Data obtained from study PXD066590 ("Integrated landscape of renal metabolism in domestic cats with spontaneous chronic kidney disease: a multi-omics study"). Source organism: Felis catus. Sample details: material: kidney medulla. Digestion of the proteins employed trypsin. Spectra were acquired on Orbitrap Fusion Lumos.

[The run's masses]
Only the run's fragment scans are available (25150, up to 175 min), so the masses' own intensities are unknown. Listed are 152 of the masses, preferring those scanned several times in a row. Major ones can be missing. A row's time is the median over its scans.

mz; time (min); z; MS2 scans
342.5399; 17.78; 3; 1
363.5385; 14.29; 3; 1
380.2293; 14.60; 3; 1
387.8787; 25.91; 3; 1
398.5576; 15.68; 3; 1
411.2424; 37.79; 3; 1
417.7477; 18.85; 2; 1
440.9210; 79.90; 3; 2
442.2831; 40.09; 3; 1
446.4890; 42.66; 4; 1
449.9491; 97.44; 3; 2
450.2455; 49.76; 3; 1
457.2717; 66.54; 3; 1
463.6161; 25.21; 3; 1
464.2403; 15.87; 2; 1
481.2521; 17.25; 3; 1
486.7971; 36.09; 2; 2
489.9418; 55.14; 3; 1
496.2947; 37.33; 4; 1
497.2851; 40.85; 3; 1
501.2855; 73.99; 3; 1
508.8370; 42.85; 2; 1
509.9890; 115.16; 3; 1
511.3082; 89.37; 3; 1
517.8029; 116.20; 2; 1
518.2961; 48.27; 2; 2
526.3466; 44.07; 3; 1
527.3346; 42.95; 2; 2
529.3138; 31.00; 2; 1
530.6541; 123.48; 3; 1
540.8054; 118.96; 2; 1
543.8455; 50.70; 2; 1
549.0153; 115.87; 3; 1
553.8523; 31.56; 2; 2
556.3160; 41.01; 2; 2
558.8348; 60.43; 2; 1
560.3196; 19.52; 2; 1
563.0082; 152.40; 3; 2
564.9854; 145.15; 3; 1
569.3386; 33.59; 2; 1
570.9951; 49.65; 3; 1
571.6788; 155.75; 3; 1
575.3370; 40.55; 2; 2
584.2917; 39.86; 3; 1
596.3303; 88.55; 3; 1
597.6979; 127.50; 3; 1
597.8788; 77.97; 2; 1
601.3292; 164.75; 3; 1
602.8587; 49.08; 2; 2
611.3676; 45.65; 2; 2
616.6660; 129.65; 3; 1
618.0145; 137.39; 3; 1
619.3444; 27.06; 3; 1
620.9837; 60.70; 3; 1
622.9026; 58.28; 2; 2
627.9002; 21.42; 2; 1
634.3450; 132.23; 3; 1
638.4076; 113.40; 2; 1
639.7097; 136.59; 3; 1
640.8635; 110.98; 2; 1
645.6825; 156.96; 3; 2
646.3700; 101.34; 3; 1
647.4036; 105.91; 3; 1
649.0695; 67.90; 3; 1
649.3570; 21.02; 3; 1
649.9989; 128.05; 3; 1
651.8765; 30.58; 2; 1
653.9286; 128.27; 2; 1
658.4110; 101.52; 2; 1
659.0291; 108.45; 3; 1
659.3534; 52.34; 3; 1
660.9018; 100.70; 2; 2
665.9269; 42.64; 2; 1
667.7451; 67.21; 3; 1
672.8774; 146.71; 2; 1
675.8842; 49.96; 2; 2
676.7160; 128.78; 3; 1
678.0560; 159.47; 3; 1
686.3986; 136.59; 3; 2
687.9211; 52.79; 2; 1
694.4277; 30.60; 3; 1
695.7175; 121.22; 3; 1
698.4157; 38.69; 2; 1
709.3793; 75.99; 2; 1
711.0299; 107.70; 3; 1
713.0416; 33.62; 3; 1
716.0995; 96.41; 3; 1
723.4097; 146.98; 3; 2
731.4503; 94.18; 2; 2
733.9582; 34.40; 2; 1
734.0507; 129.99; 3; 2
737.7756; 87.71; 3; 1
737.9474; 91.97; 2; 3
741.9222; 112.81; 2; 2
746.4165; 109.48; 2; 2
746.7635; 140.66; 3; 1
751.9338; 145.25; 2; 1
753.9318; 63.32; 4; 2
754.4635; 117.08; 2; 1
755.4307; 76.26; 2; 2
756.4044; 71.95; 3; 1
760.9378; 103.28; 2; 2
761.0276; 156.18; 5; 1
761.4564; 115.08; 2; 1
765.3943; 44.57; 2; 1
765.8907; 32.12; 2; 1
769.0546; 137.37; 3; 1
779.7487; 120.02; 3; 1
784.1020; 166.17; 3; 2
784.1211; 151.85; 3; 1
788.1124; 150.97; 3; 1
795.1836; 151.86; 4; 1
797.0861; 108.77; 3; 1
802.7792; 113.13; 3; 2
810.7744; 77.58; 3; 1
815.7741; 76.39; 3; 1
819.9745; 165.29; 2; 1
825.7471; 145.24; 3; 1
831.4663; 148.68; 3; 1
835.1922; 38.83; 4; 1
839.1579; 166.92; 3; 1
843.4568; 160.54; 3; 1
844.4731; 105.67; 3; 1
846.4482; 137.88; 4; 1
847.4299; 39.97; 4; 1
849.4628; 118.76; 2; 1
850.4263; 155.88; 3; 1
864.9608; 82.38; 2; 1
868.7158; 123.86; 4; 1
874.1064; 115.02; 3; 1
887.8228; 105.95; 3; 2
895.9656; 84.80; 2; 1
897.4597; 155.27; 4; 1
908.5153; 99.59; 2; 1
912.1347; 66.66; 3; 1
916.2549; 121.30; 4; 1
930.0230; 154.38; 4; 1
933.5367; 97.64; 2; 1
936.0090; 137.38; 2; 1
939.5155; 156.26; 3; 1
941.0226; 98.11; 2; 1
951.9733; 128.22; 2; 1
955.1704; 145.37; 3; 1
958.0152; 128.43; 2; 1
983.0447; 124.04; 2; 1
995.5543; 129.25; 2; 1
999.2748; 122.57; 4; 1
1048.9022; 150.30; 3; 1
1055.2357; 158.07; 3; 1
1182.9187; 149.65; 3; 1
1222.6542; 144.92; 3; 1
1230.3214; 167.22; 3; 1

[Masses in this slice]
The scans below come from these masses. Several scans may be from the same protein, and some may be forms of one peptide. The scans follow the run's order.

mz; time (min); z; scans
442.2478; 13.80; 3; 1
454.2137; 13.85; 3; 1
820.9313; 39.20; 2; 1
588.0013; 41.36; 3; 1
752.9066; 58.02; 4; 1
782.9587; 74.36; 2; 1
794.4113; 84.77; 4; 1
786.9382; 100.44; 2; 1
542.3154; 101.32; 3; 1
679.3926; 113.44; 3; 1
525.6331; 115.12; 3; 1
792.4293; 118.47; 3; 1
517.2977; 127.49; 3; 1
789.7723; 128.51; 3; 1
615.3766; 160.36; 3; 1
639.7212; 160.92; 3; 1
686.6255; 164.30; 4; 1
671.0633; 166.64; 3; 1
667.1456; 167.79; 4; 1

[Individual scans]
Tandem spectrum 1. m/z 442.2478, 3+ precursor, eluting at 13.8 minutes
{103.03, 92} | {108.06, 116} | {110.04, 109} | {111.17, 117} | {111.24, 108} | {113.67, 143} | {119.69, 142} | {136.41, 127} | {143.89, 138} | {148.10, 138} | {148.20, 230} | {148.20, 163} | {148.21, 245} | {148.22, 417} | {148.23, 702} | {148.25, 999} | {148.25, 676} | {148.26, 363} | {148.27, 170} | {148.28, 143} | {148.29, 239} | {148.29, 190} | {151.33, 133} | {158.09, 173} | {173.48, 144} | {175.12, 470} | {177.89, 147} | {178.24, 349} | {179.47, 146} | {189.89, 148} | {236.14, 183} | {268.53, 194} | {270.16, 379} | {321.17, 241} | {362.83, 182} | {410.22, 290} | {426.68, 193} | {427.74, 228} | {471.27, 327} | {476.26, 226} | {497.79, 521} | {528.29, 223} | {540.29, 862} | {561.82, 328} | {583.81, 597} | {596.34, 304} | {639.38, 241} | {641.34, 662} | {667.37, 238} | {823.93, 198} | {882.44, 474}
Ion assignments:
- y1-NH3, 158.09
- y1, 175.12
- y5(2+), 236.14
- b7(2+), 427.74
- y5, 471.27
- y6, 528.29
- b10(2+), 540.29
- b5, 641.34
Best match: [TMT6plex]-EGAGPRGAGPAR (prob. 90%)
Protein: EGF-like domain-containing protein (SCARF2, A0ABI8A530)

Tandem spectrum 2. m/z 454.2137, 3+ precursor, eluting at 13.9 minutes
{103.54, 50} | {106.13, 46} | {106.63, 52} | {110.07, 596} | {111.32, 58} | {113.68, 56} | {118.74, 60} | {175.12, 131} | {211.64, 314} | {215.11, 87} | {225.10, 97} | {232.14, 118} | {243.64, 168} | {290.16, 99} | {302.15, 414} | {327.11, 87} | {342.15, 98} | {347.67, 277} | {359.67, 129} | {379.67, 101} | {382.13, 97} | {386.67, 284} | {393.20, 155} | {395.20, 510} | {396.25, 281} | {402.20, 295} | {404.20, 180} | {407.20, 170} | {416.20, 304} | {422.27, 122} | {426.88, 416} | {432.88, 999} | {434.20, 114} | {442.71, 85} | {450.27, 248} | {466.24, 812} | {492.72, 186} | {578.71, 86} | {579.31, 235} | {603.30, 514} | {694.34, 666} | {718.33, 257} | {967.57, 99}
Ion assignments:
- imm. H, 110.07
- y1, 175.12
- y2-NH3, 215.11
- y2, 232.14
- y5(2+), 302.15
- y6(2+), 359.67
- b4(2+), 379.67
- int HED, 382.13
- y3, 395.20
- precursor-CH4SO(3+), 432.88
- b2-CH4SO, 450.27
- y4, 466.24
- y8(2+), 492.72
- b3-CH4SO, 579.31
- y5, 603.30
- b4-CH4SO, 694.34
- y6, 718.33
Best match: [TMT6plex]-M[Oxidation]HEDHAYGR (prob. 99%)
Protein: Sarcosine dehydrogenase (SARDH, A0ABI7VTS0)

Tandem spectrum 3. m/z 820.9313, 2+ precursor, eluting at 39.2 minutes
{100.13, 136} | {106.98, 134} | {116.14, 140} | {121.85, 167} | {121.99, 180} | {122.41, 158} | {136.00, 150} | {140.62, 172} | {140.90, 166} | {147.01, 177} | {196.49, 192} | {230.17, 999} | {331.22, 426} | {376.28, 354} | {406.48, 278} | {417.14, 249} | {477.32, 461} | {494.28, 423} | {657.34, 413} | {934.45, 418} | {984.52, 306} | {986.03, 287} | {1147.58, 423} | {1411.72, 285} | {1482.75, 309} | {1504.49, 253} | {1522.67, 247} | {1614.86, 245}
Ion assignments:
- cleaved tag, 230.17
- b1, 331.22
- y1, 376.28
- y2, 477.32
- b2, 494.28
- b3, 657.34
- b5, 934.45
- y6, 984.52
- y7, 1147.58
Best match: [TMT6plex]-TYYYNTETK[TMT6plex] (prob. 99%)
Protein: Pre-mRNA processing factor 40 homolog A (PRPF40A, A0ABI7XY61)

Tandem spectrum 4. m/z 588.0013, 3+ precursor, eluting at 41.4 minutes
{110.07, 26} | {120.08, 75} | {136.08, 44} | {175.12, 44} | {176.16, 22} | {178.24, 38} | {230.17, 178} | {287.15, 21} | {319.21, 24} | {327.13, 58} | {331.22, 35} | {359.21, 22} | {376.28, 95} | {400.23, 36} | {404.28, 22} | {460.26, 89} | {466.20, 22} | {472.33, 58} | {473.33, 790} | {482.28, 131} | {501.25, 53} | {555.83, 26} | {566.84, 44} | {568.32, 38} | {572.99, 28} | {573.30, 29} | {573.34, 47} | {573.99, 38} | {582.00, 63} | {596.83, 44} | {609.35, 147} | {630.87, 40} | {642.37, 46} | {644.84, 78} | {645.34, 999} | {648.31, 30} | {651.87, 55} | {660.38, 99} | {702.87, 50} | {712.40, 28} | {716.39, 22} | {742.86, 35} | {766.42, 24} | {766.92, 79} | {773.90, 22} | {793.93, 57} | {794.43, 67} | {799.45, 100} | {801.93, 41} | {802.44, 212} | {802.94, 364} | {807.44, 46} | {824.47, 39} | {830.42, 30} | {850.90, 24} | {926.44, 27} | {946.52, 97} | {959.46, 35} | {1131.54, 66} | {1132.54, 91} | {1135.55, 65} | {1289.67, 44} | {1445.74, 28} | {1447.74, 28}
Ion assignments:
- imm. F, 120.08
- cleaved tag, 230.17
- int PND, 327.13
- b1, 331.22
- y1, 376.28
- y5(2+), 400.23
- b2, 460.26
- y2, 473.33
- b6(2+), 482.28
- b3, 573.34
- precursor-H2O(3+), 582.00
- b4-H2O, 642.37
- b9(2+), 645.34
- y9(2+), 651.87
- b4, 660.38
- y10(2+), 716.39
- y5, 799.45
- b5, 807.44
- b6-NH3, 946.52
- b9, 1289.67
Best match: [TMT6plex]-TEISFRPNDPK[TMT6plex] (prob. 99%)
Protein: Sodium/potassium-transporting ATPase subunit beta (ATP1B1, A0ABI7W9M3)

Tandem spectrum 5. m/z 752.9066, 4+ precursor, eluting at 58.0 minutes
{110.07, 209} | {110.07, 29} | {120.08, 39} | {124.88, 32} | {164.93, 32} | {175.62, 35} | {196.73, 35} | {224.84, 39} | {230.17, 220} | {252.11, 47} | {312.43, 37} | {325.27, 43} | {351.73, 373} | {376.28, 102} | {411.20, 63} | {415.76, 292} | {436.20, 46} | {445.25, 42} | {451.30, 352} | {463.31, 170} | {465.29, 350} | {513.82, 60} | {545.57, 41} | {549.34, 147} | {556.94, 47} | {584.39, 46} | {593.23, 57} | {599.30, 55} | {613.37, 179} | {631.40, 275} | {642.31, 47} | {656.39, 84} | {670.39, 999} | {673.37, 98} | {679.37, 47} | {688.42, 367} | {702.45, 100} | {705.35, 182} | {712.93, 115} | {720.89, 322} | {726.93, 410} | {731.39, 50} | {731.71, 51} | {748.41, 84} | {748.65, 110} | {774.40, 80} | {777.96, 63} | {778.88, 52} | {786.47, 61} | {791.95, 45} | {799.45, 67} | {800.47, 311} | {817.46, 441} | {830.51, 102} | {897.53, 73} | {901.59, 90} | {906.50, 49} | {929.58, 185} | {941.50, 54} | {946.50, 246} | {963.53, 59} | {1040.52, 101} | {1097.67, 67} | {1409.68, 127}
Ion assignments:
- imm. H, 110.07
- imm. F, 120.08
- cleaved tag, 230.17
- int NH, 252.11
- b2(2+), 351.73
- y1, 376.28
- int PAQN, 411.20
- b3(2+), 415.76
- y2, 463.31
- b4(2+), 465.29
- b5(2+), 513.82
- b6(2+), 549.34
- int PDNHE, 593.23
- y9(2+), 599.30
- b7(2+), 613.37
- y4, 631.40
- b8(2+), 670.39
- y5, 688.42
- b2, 702.45
- y11(2+), 705.35
- b9(2+), 726.93
- b15(3+), 731.39
- precursor-H2O(4+), 748.41
- precursor-NH3(4+), 748.65
- b16(3+), 774.40
- y12(2+), 778.88
- b10-NH3(2+), 791.95
- y6-H2O, 799.45
- b10(2+), 800.47
- y6, 817.46
- b3, 830.51
- a4, 901.59
- b12(2+), 906.50
- b4, 929.58
- y7, 946.50
- b13(2+), 963.53
- y17(2+), 1040.52
- b6, 1097.67
- y11, 1409.68
Best match: [TMT6plex]-K[TMT6plex]DQVPAQNIFPDNHEEGPASK[TMT6plex] (prob. 99%)
Protein: X-ray repair cross-complementing protein 5 (XRCC5, A0ABI7YKN4)

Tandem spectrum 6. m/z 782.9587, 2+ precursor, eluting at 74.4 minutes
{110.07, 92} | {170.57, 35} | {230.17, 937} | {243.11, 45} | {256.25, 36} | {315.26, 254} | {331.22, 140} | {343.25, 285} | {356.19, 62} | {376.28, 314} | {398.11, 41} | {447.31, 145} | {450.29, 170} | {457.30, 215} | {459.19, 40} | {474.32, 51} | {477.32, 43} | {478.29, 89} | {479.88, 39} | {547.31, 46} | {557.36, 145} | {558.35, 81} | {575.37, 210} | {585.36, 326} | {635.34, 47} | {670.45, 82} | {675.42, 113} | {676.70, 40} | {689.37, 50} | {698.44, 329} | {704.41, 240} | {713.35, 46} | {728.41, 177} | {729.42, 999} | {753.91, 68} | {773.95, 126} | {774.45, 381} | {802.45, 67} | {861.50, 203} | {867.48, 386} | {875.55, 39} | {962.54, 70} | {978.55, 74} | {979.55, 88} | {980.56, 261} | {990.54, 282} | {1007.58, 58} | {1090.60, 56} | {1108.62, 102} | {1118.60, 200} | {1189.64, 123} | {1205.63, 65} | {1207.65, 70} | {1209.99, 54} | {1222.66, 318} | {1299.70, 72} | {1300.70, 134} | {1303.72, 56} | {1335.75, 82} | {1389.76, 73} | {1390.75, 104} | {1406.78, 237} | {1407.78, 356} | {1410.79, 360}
Ion assignments:
- cleaved tag, 230.17
- int NQ, 243.11
- a1, 315.26
- b1, 343.25
- int NQL, 356.19
- y1, 376.28
- y2, 447.31
- b2, 457.30
- a3, 557.36
- y3-NH3, 558.35
- y3, 575.37
- b3, 585.36
- a4, 670.45
- b4, 698.44
- y4, 704.41
- precursor-H2O(2+), 773.95
- precursor-NH3(2+), 774.45
- b5, 861.50
- y5, 867.48
- y6-H2O, 962.54
- y6, 980.56
- b6, 990.54
- y7-H2O, 1090.60
- y7, 1108.62
- b7, 1118.60
- b8, 1189.64
- y8-NH3, 1205.63
- y8, 1222.66
Best match: [TMT6plex]-INQLYEQAK[TMT6plex] (prob. 99%)
Protein: PH domain-containing protein (FERMT2, A0ABI7WSG6)

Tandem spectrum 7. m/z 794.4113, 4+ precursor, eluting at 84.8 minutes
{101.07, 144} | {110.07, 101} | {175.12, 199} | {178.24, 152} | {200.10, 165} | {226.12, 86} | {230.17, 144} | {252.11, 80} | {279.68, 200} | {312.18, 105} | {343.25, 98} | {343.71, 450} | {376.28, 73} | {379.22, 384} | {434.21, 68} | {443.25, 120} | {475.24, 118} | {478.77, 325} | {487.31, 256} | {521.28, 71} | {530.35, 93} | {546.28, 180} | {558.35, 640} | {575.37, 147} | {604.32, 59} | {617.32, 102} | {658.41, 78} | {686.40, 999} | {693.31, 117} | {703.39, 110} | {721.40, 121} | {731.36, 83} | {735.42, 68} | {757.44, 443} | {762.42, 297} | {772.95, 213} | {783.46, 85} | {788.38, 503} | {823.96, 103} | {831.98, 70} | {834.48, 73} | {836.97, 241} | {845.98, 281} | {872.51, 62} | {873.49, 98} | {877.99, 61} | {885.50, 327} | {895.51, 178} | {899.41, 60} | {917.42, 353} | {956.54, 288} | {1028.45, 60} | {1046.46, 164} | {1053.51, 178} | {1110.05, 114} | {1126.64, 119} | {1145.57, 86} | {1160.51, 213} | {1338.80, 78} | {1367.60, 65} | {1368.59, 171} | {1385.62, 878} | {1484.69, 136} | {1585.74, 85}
Ion assignments:
- imm. Q, 101.07
- imm. H, 110.07
- y1, 175.12
- int AQ, 200.10
- int PQ, 226.12
- cleaved tag, 230.17
- int NH, 252.11
- y2, 312.18
- b1, 343.25
- y3, 475.24
- b3, 487.31
- a4, 530.35
- y4, 546.28
- b4, 558.35
- y5, 617.32
- a5, 658.41
- b5, 686.40
- y12(2+), 693.31
- y6, 731.36
- b6, 757.44
- y7, 788.38
- b15-H2O(2+), 836.97
- b15(2+), 845.98
- b7, 885.50
- b16(2+), 895.51
- y8-H2O, 899.41
- y8, 917.42
- b8, 956.54
- y9-H2O, 1028.45
- y9, 1046.46
- y19(2+), 1053.51
- y20(2+), 1110.05
- b10, 1126.64
- y21(2+), 1145.57
- y10, 1160.51
- b12, 1338.80
- y12-H2O, 1367.60
- y12-NH3, 1368.59
- y12, 1385.62
- y13, 1484.69
- y14, 1585.74
Best match: [TMT6plex]-LSGAQAQALGLVNHTVPQNEEGNAAYHR (prob. 99%)
Protein: Enoyl-CoA hydratase domain containing 2 (ECHDC2, A0ABI7ZC36)

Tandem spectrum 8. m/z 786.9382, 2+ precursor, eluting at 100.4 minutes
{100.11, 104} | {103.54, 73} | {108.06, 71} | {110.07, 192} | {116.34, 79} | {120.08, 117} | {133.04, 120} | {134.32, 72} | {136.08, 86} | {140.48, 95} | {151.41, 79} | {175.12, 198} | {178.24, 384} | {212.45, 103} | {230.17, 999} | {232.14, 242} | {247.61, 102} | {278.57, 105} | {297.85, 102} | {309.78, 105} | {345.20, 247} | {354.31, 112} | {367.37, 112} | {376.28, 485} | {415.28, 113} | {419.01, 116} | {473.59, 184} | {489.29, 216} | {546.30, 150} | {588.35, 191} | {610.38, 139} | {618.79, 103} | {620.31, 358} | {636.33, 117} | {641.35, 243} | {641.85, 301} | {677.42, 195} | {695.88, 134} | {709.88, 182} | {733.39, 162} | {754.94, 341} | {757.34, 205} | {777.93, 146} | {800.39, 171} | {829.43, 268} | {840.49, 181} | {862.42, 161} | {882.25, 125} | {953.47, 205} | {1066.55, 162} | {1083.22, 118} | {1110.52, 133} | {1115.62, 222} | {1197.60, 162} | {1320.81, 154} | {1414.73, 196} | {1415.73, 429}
Ion assignments:
- imm. Y, 136.08
- cleaved tag, 230.17
- y1, 376.28
- b4, 620.31
- y4, 677.42
- b5, 733.39
- precursor-H2O(2+), 777.93
- y5, 840.49
- b7, 953.47
- b8, 1066.55
- b9, 1197.60
Best match: [TMT6plex]-SSSEIYGLMK[TMT6plex] (prob. 99%)
Protein: glycerol kinase (GK, A0ABI7YSC8)

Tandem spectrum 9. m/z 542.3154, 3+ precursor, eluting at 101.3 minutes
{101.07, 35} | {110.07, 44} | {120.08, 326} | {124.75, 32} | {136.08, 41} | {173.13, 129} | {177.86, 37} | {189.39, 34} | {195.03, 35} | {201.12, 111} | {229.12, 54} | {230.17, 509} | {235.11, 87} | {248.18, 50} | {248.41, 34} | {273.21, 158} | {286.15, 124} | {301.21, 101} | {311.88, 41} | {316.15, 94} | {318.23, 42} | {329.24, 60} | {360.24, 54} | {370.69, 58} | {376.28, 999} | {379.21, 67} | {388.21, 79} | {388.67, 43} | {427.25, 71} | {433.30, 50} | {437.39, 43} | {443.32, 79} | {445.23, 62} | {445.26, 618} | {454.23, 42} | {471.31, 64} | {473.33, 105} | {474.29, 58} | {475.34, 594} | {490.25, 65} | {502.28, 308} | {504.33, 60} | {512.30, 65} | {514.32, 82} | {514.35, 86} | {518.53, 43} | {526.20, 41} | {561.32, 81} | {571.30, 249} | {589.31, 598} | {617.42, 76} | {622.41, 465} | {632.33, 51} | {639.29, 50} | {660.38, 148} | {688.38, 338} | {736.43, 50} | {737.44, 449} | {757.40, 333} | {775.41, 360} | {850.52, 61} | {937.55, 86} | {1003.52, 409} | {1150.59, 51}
Ion assignments:
- imm. Q, 101.07
- imm. F, 120.08
- int SL-CO, 173.13
- int SL, 201.12
- int LD, 229.12
- cleaved tag, 230.17
- int SLD, 316.15
- y1, 376.28
- a3, 474.29
- y2, 475.34
- b3, 502.28
- a4, 561.32
- b4-H2O, 571.30
- b4, 589.31
- y3, 622.41
- a5, 660.38
- b5, 688.38
- y4, 737.44
- b6-H2O, 757.40
- b6, 775.41
- y5, 850.52
- y6, 937.55
- b8, 1003.52
- b9, 1150.59
Best match: [TMT6plex]-SGQSVSLDFVK[TMT6plex] (prob. 90%); [TMT6plex]-SQGSVSLDFVK[TMT6plex] (prob. 5%)
Protein: Sarcosine dehydrogenase (SARDH, A0ABI7VTS0)

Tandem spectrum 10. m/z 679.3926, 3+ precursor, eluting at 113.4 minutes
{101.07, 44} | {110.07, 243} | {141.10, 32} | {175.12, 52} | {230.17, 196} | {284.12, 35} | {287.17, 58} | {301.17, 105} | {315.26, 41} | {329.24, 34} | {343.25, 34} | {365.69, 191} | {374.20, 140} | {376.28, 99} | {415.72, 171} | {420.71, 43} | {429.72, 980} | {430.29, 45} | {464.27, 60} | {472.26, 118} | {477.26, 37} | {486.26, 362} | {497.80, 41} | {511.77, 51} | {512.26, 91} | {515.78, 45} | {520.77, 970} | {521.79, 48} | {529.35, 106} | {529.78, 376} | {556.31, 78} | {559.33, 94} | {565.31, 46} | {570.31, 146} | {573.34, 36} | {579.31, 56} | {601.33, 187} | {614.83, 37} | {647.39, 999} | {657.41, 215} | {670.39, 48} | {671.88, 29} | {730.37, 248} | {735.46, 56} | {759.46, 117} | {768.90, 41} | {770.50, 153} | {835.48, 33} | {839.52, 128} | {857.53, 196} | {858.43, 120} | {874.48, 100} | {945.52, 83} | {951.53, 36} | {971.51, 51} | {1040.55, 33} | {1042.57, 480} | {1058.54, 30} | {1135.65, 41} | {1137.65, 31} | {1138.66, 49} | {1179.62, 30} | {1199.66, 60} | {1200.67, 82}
Ion assignments:
- imm. Q, 101.07
- imm. H, 110.07
- y1, 175.12
- cleaved tag, 230.17
- int PAD, 284.12
- b1, 329.24
- b2, 430.29
- b7(2+), 497.80
- y9(2+), 521.79
- b3, 529.35
- b4, 657.41
- y6, 759.46
- b12(2+), 768.90
- b5, 770.50
- b6-H2O, 839.52
- b6, 857.53
- y7, 874.48
- y8, 945.52
- y9, 1042.57
- y10, 1179.62
Best match: [TMT6plex]-VTVQLSHPADMQLVLR (prob. 90%)
Protein: Kinesin family member 13B (KIF13B, A0ABI7YWQ4)

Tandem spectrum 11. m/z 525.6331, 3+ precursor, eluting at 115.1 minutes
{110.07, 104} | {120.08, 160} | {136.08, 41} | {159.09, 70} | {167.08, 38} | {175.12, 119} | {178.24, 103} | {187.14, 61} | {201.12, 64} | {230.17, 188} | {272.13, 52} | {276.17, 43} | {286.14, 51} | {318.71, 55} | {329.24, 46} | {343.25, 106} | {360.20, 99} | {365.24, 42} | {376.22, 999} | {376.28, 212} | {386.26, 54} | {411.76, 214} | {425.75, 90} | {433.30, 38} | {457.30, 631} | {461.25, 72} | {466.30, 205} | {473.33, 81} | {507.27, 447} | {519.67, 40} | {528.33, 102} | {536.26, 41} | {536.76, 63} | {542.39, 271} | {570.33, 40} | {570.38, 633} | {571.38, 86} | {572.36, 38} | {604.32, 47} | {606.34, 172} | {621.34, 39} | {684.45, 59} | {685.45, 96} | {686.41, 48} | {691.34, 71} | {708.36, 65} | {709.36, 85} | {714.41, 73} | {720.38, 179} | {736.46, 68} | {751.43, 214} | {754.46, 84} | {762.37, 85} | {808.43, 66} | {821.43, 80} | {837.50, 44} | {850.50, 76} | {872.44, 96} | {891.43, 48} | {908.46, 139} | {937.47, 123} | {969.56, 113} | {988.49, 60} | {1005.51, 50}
Ion assignments:
- imm. F, 120.08
- y1, 175.12
- cleaved tag, 230.17
- y2-NH3, 272.13
- int PST, 286.14
- b1, 343.25
- y3, 360.20
- b2, 457.30
- y4, 507.27
- a3, 542.39
- b3, 570.38
- y5, 606.34
- y6, 720.38
- b5-H2O, 736.46
- b5, 754.46
- y7, 821.43
- b6-H2O, 837.50
- y8-NH3, 891.43
- y8, 908.46
- b7, 969.56
- y9-NH3, 988.49
- y9, 1005.51
Best match: [TMT6plex]-LNIPSTNVFANR (prob. 99%)
Protein: Phosphoserine phosphatase (PSPH, A0ABI7XMX9)

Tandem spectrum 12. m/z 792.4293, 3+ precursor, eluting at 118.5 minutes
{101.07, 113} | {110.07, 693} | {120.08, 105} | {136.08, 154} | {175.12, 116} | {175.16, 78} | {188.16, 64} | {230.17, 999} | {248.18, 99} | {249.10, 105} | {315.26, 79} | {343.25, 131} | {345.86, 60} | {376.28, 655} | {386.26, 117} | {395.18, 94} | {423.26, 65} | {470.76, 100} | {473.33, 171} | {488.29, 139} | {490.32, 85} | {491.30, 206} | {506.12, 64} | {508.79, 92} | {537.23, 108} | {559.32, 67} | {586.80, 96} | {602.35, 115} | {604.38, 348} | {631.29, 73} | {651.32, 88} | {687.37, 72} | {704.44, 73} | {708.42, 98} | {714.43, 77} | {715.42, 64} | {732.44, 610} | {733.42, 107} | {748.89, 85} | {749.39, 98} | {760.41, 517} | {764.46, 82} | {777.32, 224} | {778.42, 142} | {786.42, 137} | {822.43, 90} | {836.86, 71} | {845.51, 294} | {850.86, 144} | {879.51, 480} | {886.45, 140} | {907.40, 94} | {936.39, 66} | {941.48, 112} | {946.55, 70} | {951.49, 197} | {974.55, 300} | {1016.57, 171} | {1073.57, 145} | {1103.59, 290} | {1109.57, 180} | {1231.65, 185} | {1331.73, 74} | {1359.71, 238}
Ion assignments:
- imm. Q, 101.07
- imm. H, 110.07
- imm. F, 120.08
- cleaved tag, 230.17
- a1, 315.26
- b1, 343.25
- y1, 376.28
- b2, 490.32
- y2, 491.30
- y6(2+), 508.79
- y3, 604.38
- y4-H2O, 714.43
- y4-NH3, 715.42
- b10(2+), 748.89
- b10(2+) iso1, 749.39
- precursor-H2O(3+), 786.42
- b11(2+), 822.43
- b5, 845.51
- y5, 879.51
- b12(2+), 886.45
- a6, 946.55
- b6, 974.55
- y6, 1016.57
- b7, 1103.59
- b8, 1231.65
- b9, 1359.71
Best match: [TMT6plex]-LFNQLEEQQHFQIDK[TMT6plex] (prob. 99%)
Protein: Threonine synthase N-terminal domain-containing protein (THNSL1, A0ABI7YCG1)

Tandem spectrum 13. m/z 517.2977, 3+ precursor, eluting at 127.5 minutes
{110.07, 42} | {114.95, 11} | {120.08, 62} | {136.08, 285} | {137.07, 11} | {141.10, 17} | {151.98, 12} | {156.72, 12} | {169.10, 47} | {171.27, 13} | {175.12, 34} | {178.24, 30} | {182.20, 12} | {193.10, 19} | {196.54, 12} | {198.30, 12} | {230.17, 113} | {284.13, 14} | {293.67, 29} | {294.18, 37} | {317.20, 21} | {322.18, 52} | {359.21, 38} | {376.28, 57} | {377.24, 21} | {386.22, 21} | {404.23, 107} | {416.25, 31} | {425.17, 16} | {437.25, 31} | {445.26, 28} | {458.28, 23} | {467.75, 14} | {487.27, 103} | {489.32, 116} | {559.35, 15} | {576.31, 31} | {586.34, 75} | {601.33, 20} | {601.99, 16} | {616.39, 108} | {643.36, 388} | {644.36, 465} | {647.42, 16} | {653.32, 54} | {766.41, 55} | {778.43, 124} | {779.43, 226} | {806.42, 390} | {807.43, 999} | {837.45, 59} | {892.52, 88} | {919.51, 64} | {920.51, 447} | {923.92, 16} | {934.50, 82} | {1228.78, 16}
Ion assignments:
- imm. Y, 136.08
- y1, 175.12
- cleaved tag, 230.17
- b1, 317.20
- b2-H2O, 386.22
- b2, 404.23
- y3, 437.25
- y8(2+), 467.75
- a3, 489.32
- b4, 616.39
- y5, 653.32
- y6, 766.41
- y7, 837.45
- y8, 934.50
Best match: [TMT6plex]-SSLVPALTDYVR (prob. 99%)
Protein: CutA divalent cation tolerance homolog (CUTA, A0ABI8AFD8)

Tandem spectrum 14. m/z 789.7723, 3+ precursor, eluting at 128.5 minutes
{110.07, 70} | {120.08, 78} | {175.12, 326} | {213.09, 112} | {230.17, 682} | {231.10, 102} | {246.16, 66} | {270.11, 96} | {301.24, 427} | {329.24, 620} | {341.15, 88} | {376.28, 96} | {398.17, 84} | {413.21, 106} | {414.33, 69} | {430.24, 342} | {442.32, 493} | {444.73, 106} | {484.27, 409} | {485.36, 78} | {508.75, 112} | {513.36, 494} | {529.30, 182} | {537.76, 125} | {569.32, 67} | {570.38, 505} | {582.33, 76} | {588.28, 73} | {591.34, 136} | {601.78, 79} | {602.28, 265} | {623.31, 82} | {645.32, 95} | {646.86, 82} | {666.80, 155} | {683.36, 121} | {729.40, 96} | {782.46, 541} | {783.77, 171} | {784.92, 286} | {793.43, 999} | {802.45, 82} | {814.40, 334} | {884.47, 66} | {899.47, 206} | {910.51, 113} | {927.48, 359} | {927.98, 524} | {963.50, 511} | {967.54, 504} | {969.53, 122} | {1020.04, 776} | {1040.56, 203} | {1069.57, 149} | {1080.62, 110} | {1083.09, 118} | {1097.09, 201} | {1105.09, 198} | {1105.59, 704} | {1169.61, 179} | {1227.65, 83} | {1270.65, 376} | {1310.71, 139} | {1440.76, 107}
Ion assignments:
- y1, 175.12
- int PD, 213.09
- cleaved tag, 230.17
- int TE, 231.10
- y2, 246.16
- int GPD, 270.11
- a1, 301.24
- b1, 329.24
- int PDQ, 341.15
- int GPDQ, 398.17
- y4-NH3, 413.21
- a2, 414.33
- y4, 430.24
- b2, 442.32
- a3, 485.36
- b3, 513.36
- y9(2+), 529.30
- y5-NH3, 569.32
- b4, 570.38
- y6-NH3, 683.36
- y13(2+), 729.40
- b6, 782.46
- precursor-H2O(3+), 783.77
- y14-NH3(2+), 784.92
- y14(2+), 793.43
- y7-NH3, 814.40
- y16(2+), 899.47
- b7, 910.51
- y8-NH3, 927.48
- y17(2+), 927.98
- y18(2+), 963.50
- b8, 967.54
- b16(2+), 969.53
- y19(2+), 1020.04
- y9-NH3, 1040.56
- b9, 1080.62
- y10-NH3, 1169.61
- y11-NH3, 1270.65
- b11, 1310.71
- y13-NH3, 1440.76
Best match: [TMT6plex]-VLAGPDQGITEILMNRPSAR (prob. 99%)
Protein: Enoyl-CoA hydratase domain containing 2 (ECHDC2, A0ABI7ZC36)

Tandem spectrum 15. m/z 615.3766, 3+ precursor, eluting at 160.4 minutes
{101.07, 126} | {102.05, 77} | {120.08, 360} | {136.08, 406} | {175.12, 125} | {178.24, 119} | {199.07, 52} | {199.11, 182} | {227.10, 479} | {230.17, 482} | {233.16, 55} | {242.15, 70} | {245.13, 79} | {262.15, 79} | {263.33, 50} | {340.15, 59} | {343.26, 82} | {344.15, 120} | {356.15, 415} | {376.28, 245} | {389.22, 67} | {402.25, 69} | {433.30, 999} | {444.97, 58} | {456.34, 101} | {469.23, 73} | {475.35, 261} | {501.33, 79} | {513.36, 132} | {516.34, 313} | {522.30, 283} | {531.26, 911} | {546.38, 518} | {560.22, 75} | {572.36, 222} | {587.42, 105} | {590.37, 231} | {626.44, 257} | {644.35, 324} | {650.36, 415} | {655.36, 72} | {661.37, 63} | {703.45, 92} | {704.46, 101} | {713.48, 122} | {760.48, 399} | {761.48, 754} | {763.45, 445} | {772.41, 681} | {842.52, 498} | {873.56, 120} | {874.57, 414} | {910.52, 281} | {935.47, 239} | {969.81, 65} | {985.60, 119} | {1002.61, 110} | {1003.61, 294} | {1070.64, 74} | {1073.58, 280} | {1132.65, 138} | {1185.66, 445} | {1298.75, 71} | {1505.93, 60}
Ion assignments:
- imm. E, 102.05
- cleaved tag, 230.17
- b1, 343.26
- int LDD, 344.15
- y1, 376.28
- y2, 433.30
- b2, 456.34
- b3, 513.36
- y3, 546.38
- b4, 626.44
- b5, 713.48
- b6, 842.52
- y7, 1002.61
- b8, 1070.64
- b9, 1185.66
- b10, 1298.75
Best match: [TMT6plex]-LLGLSELDDLLGK[TMT6plex] (prob. 99%)
Protein: Plakophilin 4 (PKP4, A0ABI7YIQ3)

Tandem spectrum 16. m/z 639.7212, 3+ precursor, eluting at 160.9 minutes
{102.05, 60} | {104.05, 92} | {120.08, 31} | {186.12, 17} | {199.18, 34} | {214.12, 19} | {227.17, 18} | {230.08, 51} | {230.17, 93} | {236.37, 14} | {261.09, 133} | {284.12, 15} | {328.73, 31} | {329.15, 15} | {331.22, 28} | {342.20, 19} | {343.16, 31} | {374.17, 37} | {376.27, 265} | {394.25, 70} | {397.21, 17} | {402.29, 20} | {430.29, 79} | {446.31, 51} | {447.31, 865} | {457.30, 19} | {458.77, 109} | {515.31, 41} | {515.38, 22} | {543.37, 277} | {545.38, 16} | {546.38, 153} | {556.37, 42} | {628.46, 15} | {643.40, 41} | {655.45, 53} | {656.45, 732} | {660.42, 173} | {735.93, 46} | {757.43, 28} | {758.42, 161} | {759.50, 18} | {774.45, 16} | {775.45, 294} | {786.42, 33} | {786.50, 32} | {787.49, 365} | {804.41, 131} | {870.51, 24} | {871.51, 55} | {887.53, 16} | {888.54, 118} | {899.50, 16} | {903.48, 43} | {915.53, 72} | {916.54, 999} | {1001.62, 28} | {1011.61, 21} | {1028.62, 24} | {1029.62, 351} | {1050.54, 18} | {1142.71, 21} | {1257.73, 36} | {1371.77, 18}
Ion assignments: nothing assigned
Best match: no reliable match

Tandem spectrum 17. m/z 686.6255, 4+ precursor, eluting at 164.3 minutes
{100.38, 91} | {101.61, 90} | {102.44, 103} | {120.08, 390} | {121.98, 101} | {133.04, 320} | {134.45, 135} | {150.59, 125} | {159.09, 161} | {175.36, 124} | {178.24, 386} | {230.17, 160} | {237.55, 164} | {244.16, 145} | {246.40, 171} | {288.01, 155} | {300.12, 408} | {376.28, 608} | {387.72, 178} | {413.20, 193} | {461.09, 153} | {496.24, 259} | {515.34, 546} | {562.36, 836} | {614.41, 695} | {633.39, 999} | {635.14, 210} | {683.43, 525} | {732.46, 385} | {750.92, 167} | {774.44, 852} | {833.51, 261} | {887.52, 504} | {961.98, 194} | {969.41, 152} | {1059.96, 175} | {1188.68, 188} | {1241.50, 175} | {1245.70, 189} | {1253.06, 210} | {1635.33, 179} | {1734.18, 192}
Ion assignments:
- imm. F, 120.08
- imm. C(cam), 133.04
- imm. W, 159.09
- cleaved tag, 230.17
- y1, 376.28
- b3, 515.34
- y2, 562.36
- b4, 614.41
- b5, 774.44
Best match: [TMT6plex]-ATLVC[Carbamidomethyl]TITDFYPGVVTVDWK[TMT6plex] (prob. 85%)

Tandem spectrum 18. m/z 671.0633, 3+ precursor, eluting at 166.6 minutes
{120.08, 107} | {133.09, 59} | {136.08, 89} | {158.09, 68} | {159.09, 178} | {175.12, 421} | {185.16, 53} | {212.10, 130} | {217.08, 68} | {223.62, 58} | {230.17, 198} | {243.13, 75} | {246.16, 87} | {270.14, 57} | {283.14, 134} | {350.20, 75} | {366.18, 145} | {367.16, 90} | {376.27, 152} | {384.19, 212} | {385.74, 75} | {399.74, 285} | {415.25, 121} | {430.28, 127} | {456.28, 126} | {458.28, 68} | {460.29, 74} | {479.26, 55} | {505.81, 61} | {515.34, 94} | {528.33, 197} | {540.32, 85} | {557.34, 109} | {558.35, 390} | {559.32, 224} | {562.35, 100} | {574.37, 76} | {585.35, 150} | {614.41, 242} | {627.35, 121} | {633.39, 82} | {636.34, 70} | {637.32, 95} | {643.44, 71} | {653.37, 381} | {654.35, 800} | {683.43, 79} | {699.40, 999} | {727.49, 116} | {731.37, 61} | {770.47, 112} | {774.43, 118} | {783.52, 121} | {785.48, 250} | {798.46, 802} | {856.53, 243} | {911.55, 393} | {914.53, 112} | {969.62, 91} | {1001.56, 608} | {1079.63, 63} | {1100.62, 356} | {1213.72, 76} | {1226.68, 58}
Ion assignments:
- y1-NH3, 158.09
- y1, 175.12
- int SE, 217.08
- cleaved tag, 230.17
- int EL, 243.13
- y2, 246.16
- b2, 415.25
- y4, 430.28
- b3, 528.33
- y5, 559.32
- b4, 585.35
- b5, 699.40
- a6, 770.47
- y7, 785.48
- b6, 798.46
- b7, 911.55
- y8, 914.53
- y9, 1001.56
- b9-H2O, 1079.63
- y10, 1100.62
- y11, 1213.72
- b10, 1226.68
Best match: [TMT6plex]-NALGNVLVSELLEALAR (prob. 99%)
Protein: Enoyl-CoA hydratase domain containing 2 (ECHDC2, A0ABI7ZC36)

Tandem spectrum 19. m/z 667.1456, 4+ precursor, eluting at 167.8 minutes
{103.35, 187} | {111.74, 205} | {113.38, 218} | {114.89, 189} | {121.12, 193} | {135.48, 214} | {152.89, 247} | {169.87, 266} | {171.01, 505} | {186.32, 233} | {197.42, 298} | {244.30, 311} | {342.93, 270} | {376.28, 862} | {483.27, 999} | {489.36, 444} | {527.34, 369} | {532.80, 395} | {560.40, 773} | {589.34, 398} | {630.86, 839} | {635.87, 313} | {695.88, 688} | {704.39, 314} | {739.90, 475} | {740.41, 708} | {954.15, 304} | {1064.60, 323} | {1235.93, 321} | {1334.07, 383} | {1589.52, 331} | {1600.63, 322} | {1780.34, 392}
Ion assignments: nothing assigned
Best match: no confident match

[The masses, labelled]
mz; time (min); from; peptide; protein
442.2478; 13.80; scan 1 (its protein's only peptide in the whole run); [TMT6plex]-EGAGPRGAGPAR; SCARF2 (rests on one peptide)
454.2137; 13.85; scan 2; [TMT6plex]-M[Oxidation]HEDHAYGR; SARDH
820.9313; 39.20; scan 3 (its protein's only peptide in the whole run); [TMT6plex]-TYYYNTETK[TMT6plex]; PRPF40A (rests on one peptide)
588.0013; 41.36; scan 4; [TMT6plex]-TEISFRPNDPK[TMT6plex]; ATP1B1
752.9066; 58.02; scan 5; [TMT6plex]-K[TMT6plex]DQVPAQNIFPDNHEEGPASK[TMT6plex]; XRCC5
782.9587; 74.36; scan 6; [TMT6plex]-INQLYEQAK[TMT6plex]; FERMT2
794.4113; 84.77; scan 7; [TMT6plex]-LSGAQAQALGLVNHTVPQNEEGNAAYHR; ECHDC2
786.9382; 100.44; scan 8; [TMT6plex]-SSSEIYGLMK[TMT6plex]; glycerol kinase (A0ABI7YSC8)
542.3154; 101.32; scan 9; [TMT6plex]-SGQSVSLDFVK[TMT6plex]; SARDH
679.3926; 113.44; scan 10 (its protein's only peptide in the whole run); [TMT6plex]-VTVQLSHPADMQLVLR; KIF13B (rests on one peptide)
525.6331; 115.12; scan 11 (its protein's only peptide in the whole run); [TMT6plex]-LNIPSTNVFANR; PSPH (rests on one peptide)
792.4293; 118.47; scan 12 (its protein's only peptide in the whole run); [TMT6plex]-LFNQLEEQQHFQIDK[TMT6plex]; THNSL1 (rests on one peptide)
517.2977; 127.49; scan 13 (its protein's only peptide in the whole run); [TMT6plex]-SSLVPALTDYVR; CUTA (rests on one peptide)
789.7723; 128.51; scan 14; [TMT6plex]-VLAGPDQGITEILMNRPSAR; ECHDC2
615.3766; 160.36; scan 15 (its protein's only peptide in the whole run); [TMT6plex]-LLGLSELDDLLGK[TMT6plex]; PKP4 (rests on one peptide)
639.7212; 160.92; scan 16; no label; -
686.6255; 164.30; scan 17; [TMT6plex]-ATLVC[Carbamidomethyl]TITDFYPGVVTVDWK[TMT6plex]; -
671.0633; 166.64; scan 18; [TMT6plex]-NALGNVLVSELLEALAR; ECHDC2
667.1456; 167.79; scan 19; no label; -

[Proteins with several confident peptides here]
- Scans 2 and 9: 2 peptides of Sarcosine dehydrogenase (SARDH, A0ABI7VTS0). These scans cover residues 602-610 and 944-954 of its 988 residues.
- Scans 7, 14 and 18: 3 peptides of Enoyl-CoA hydratase domain containing 2 (ECHDC2, A0ABI7ZC36). These scans cover residues 38-74 and 201-228 of its 297 residues.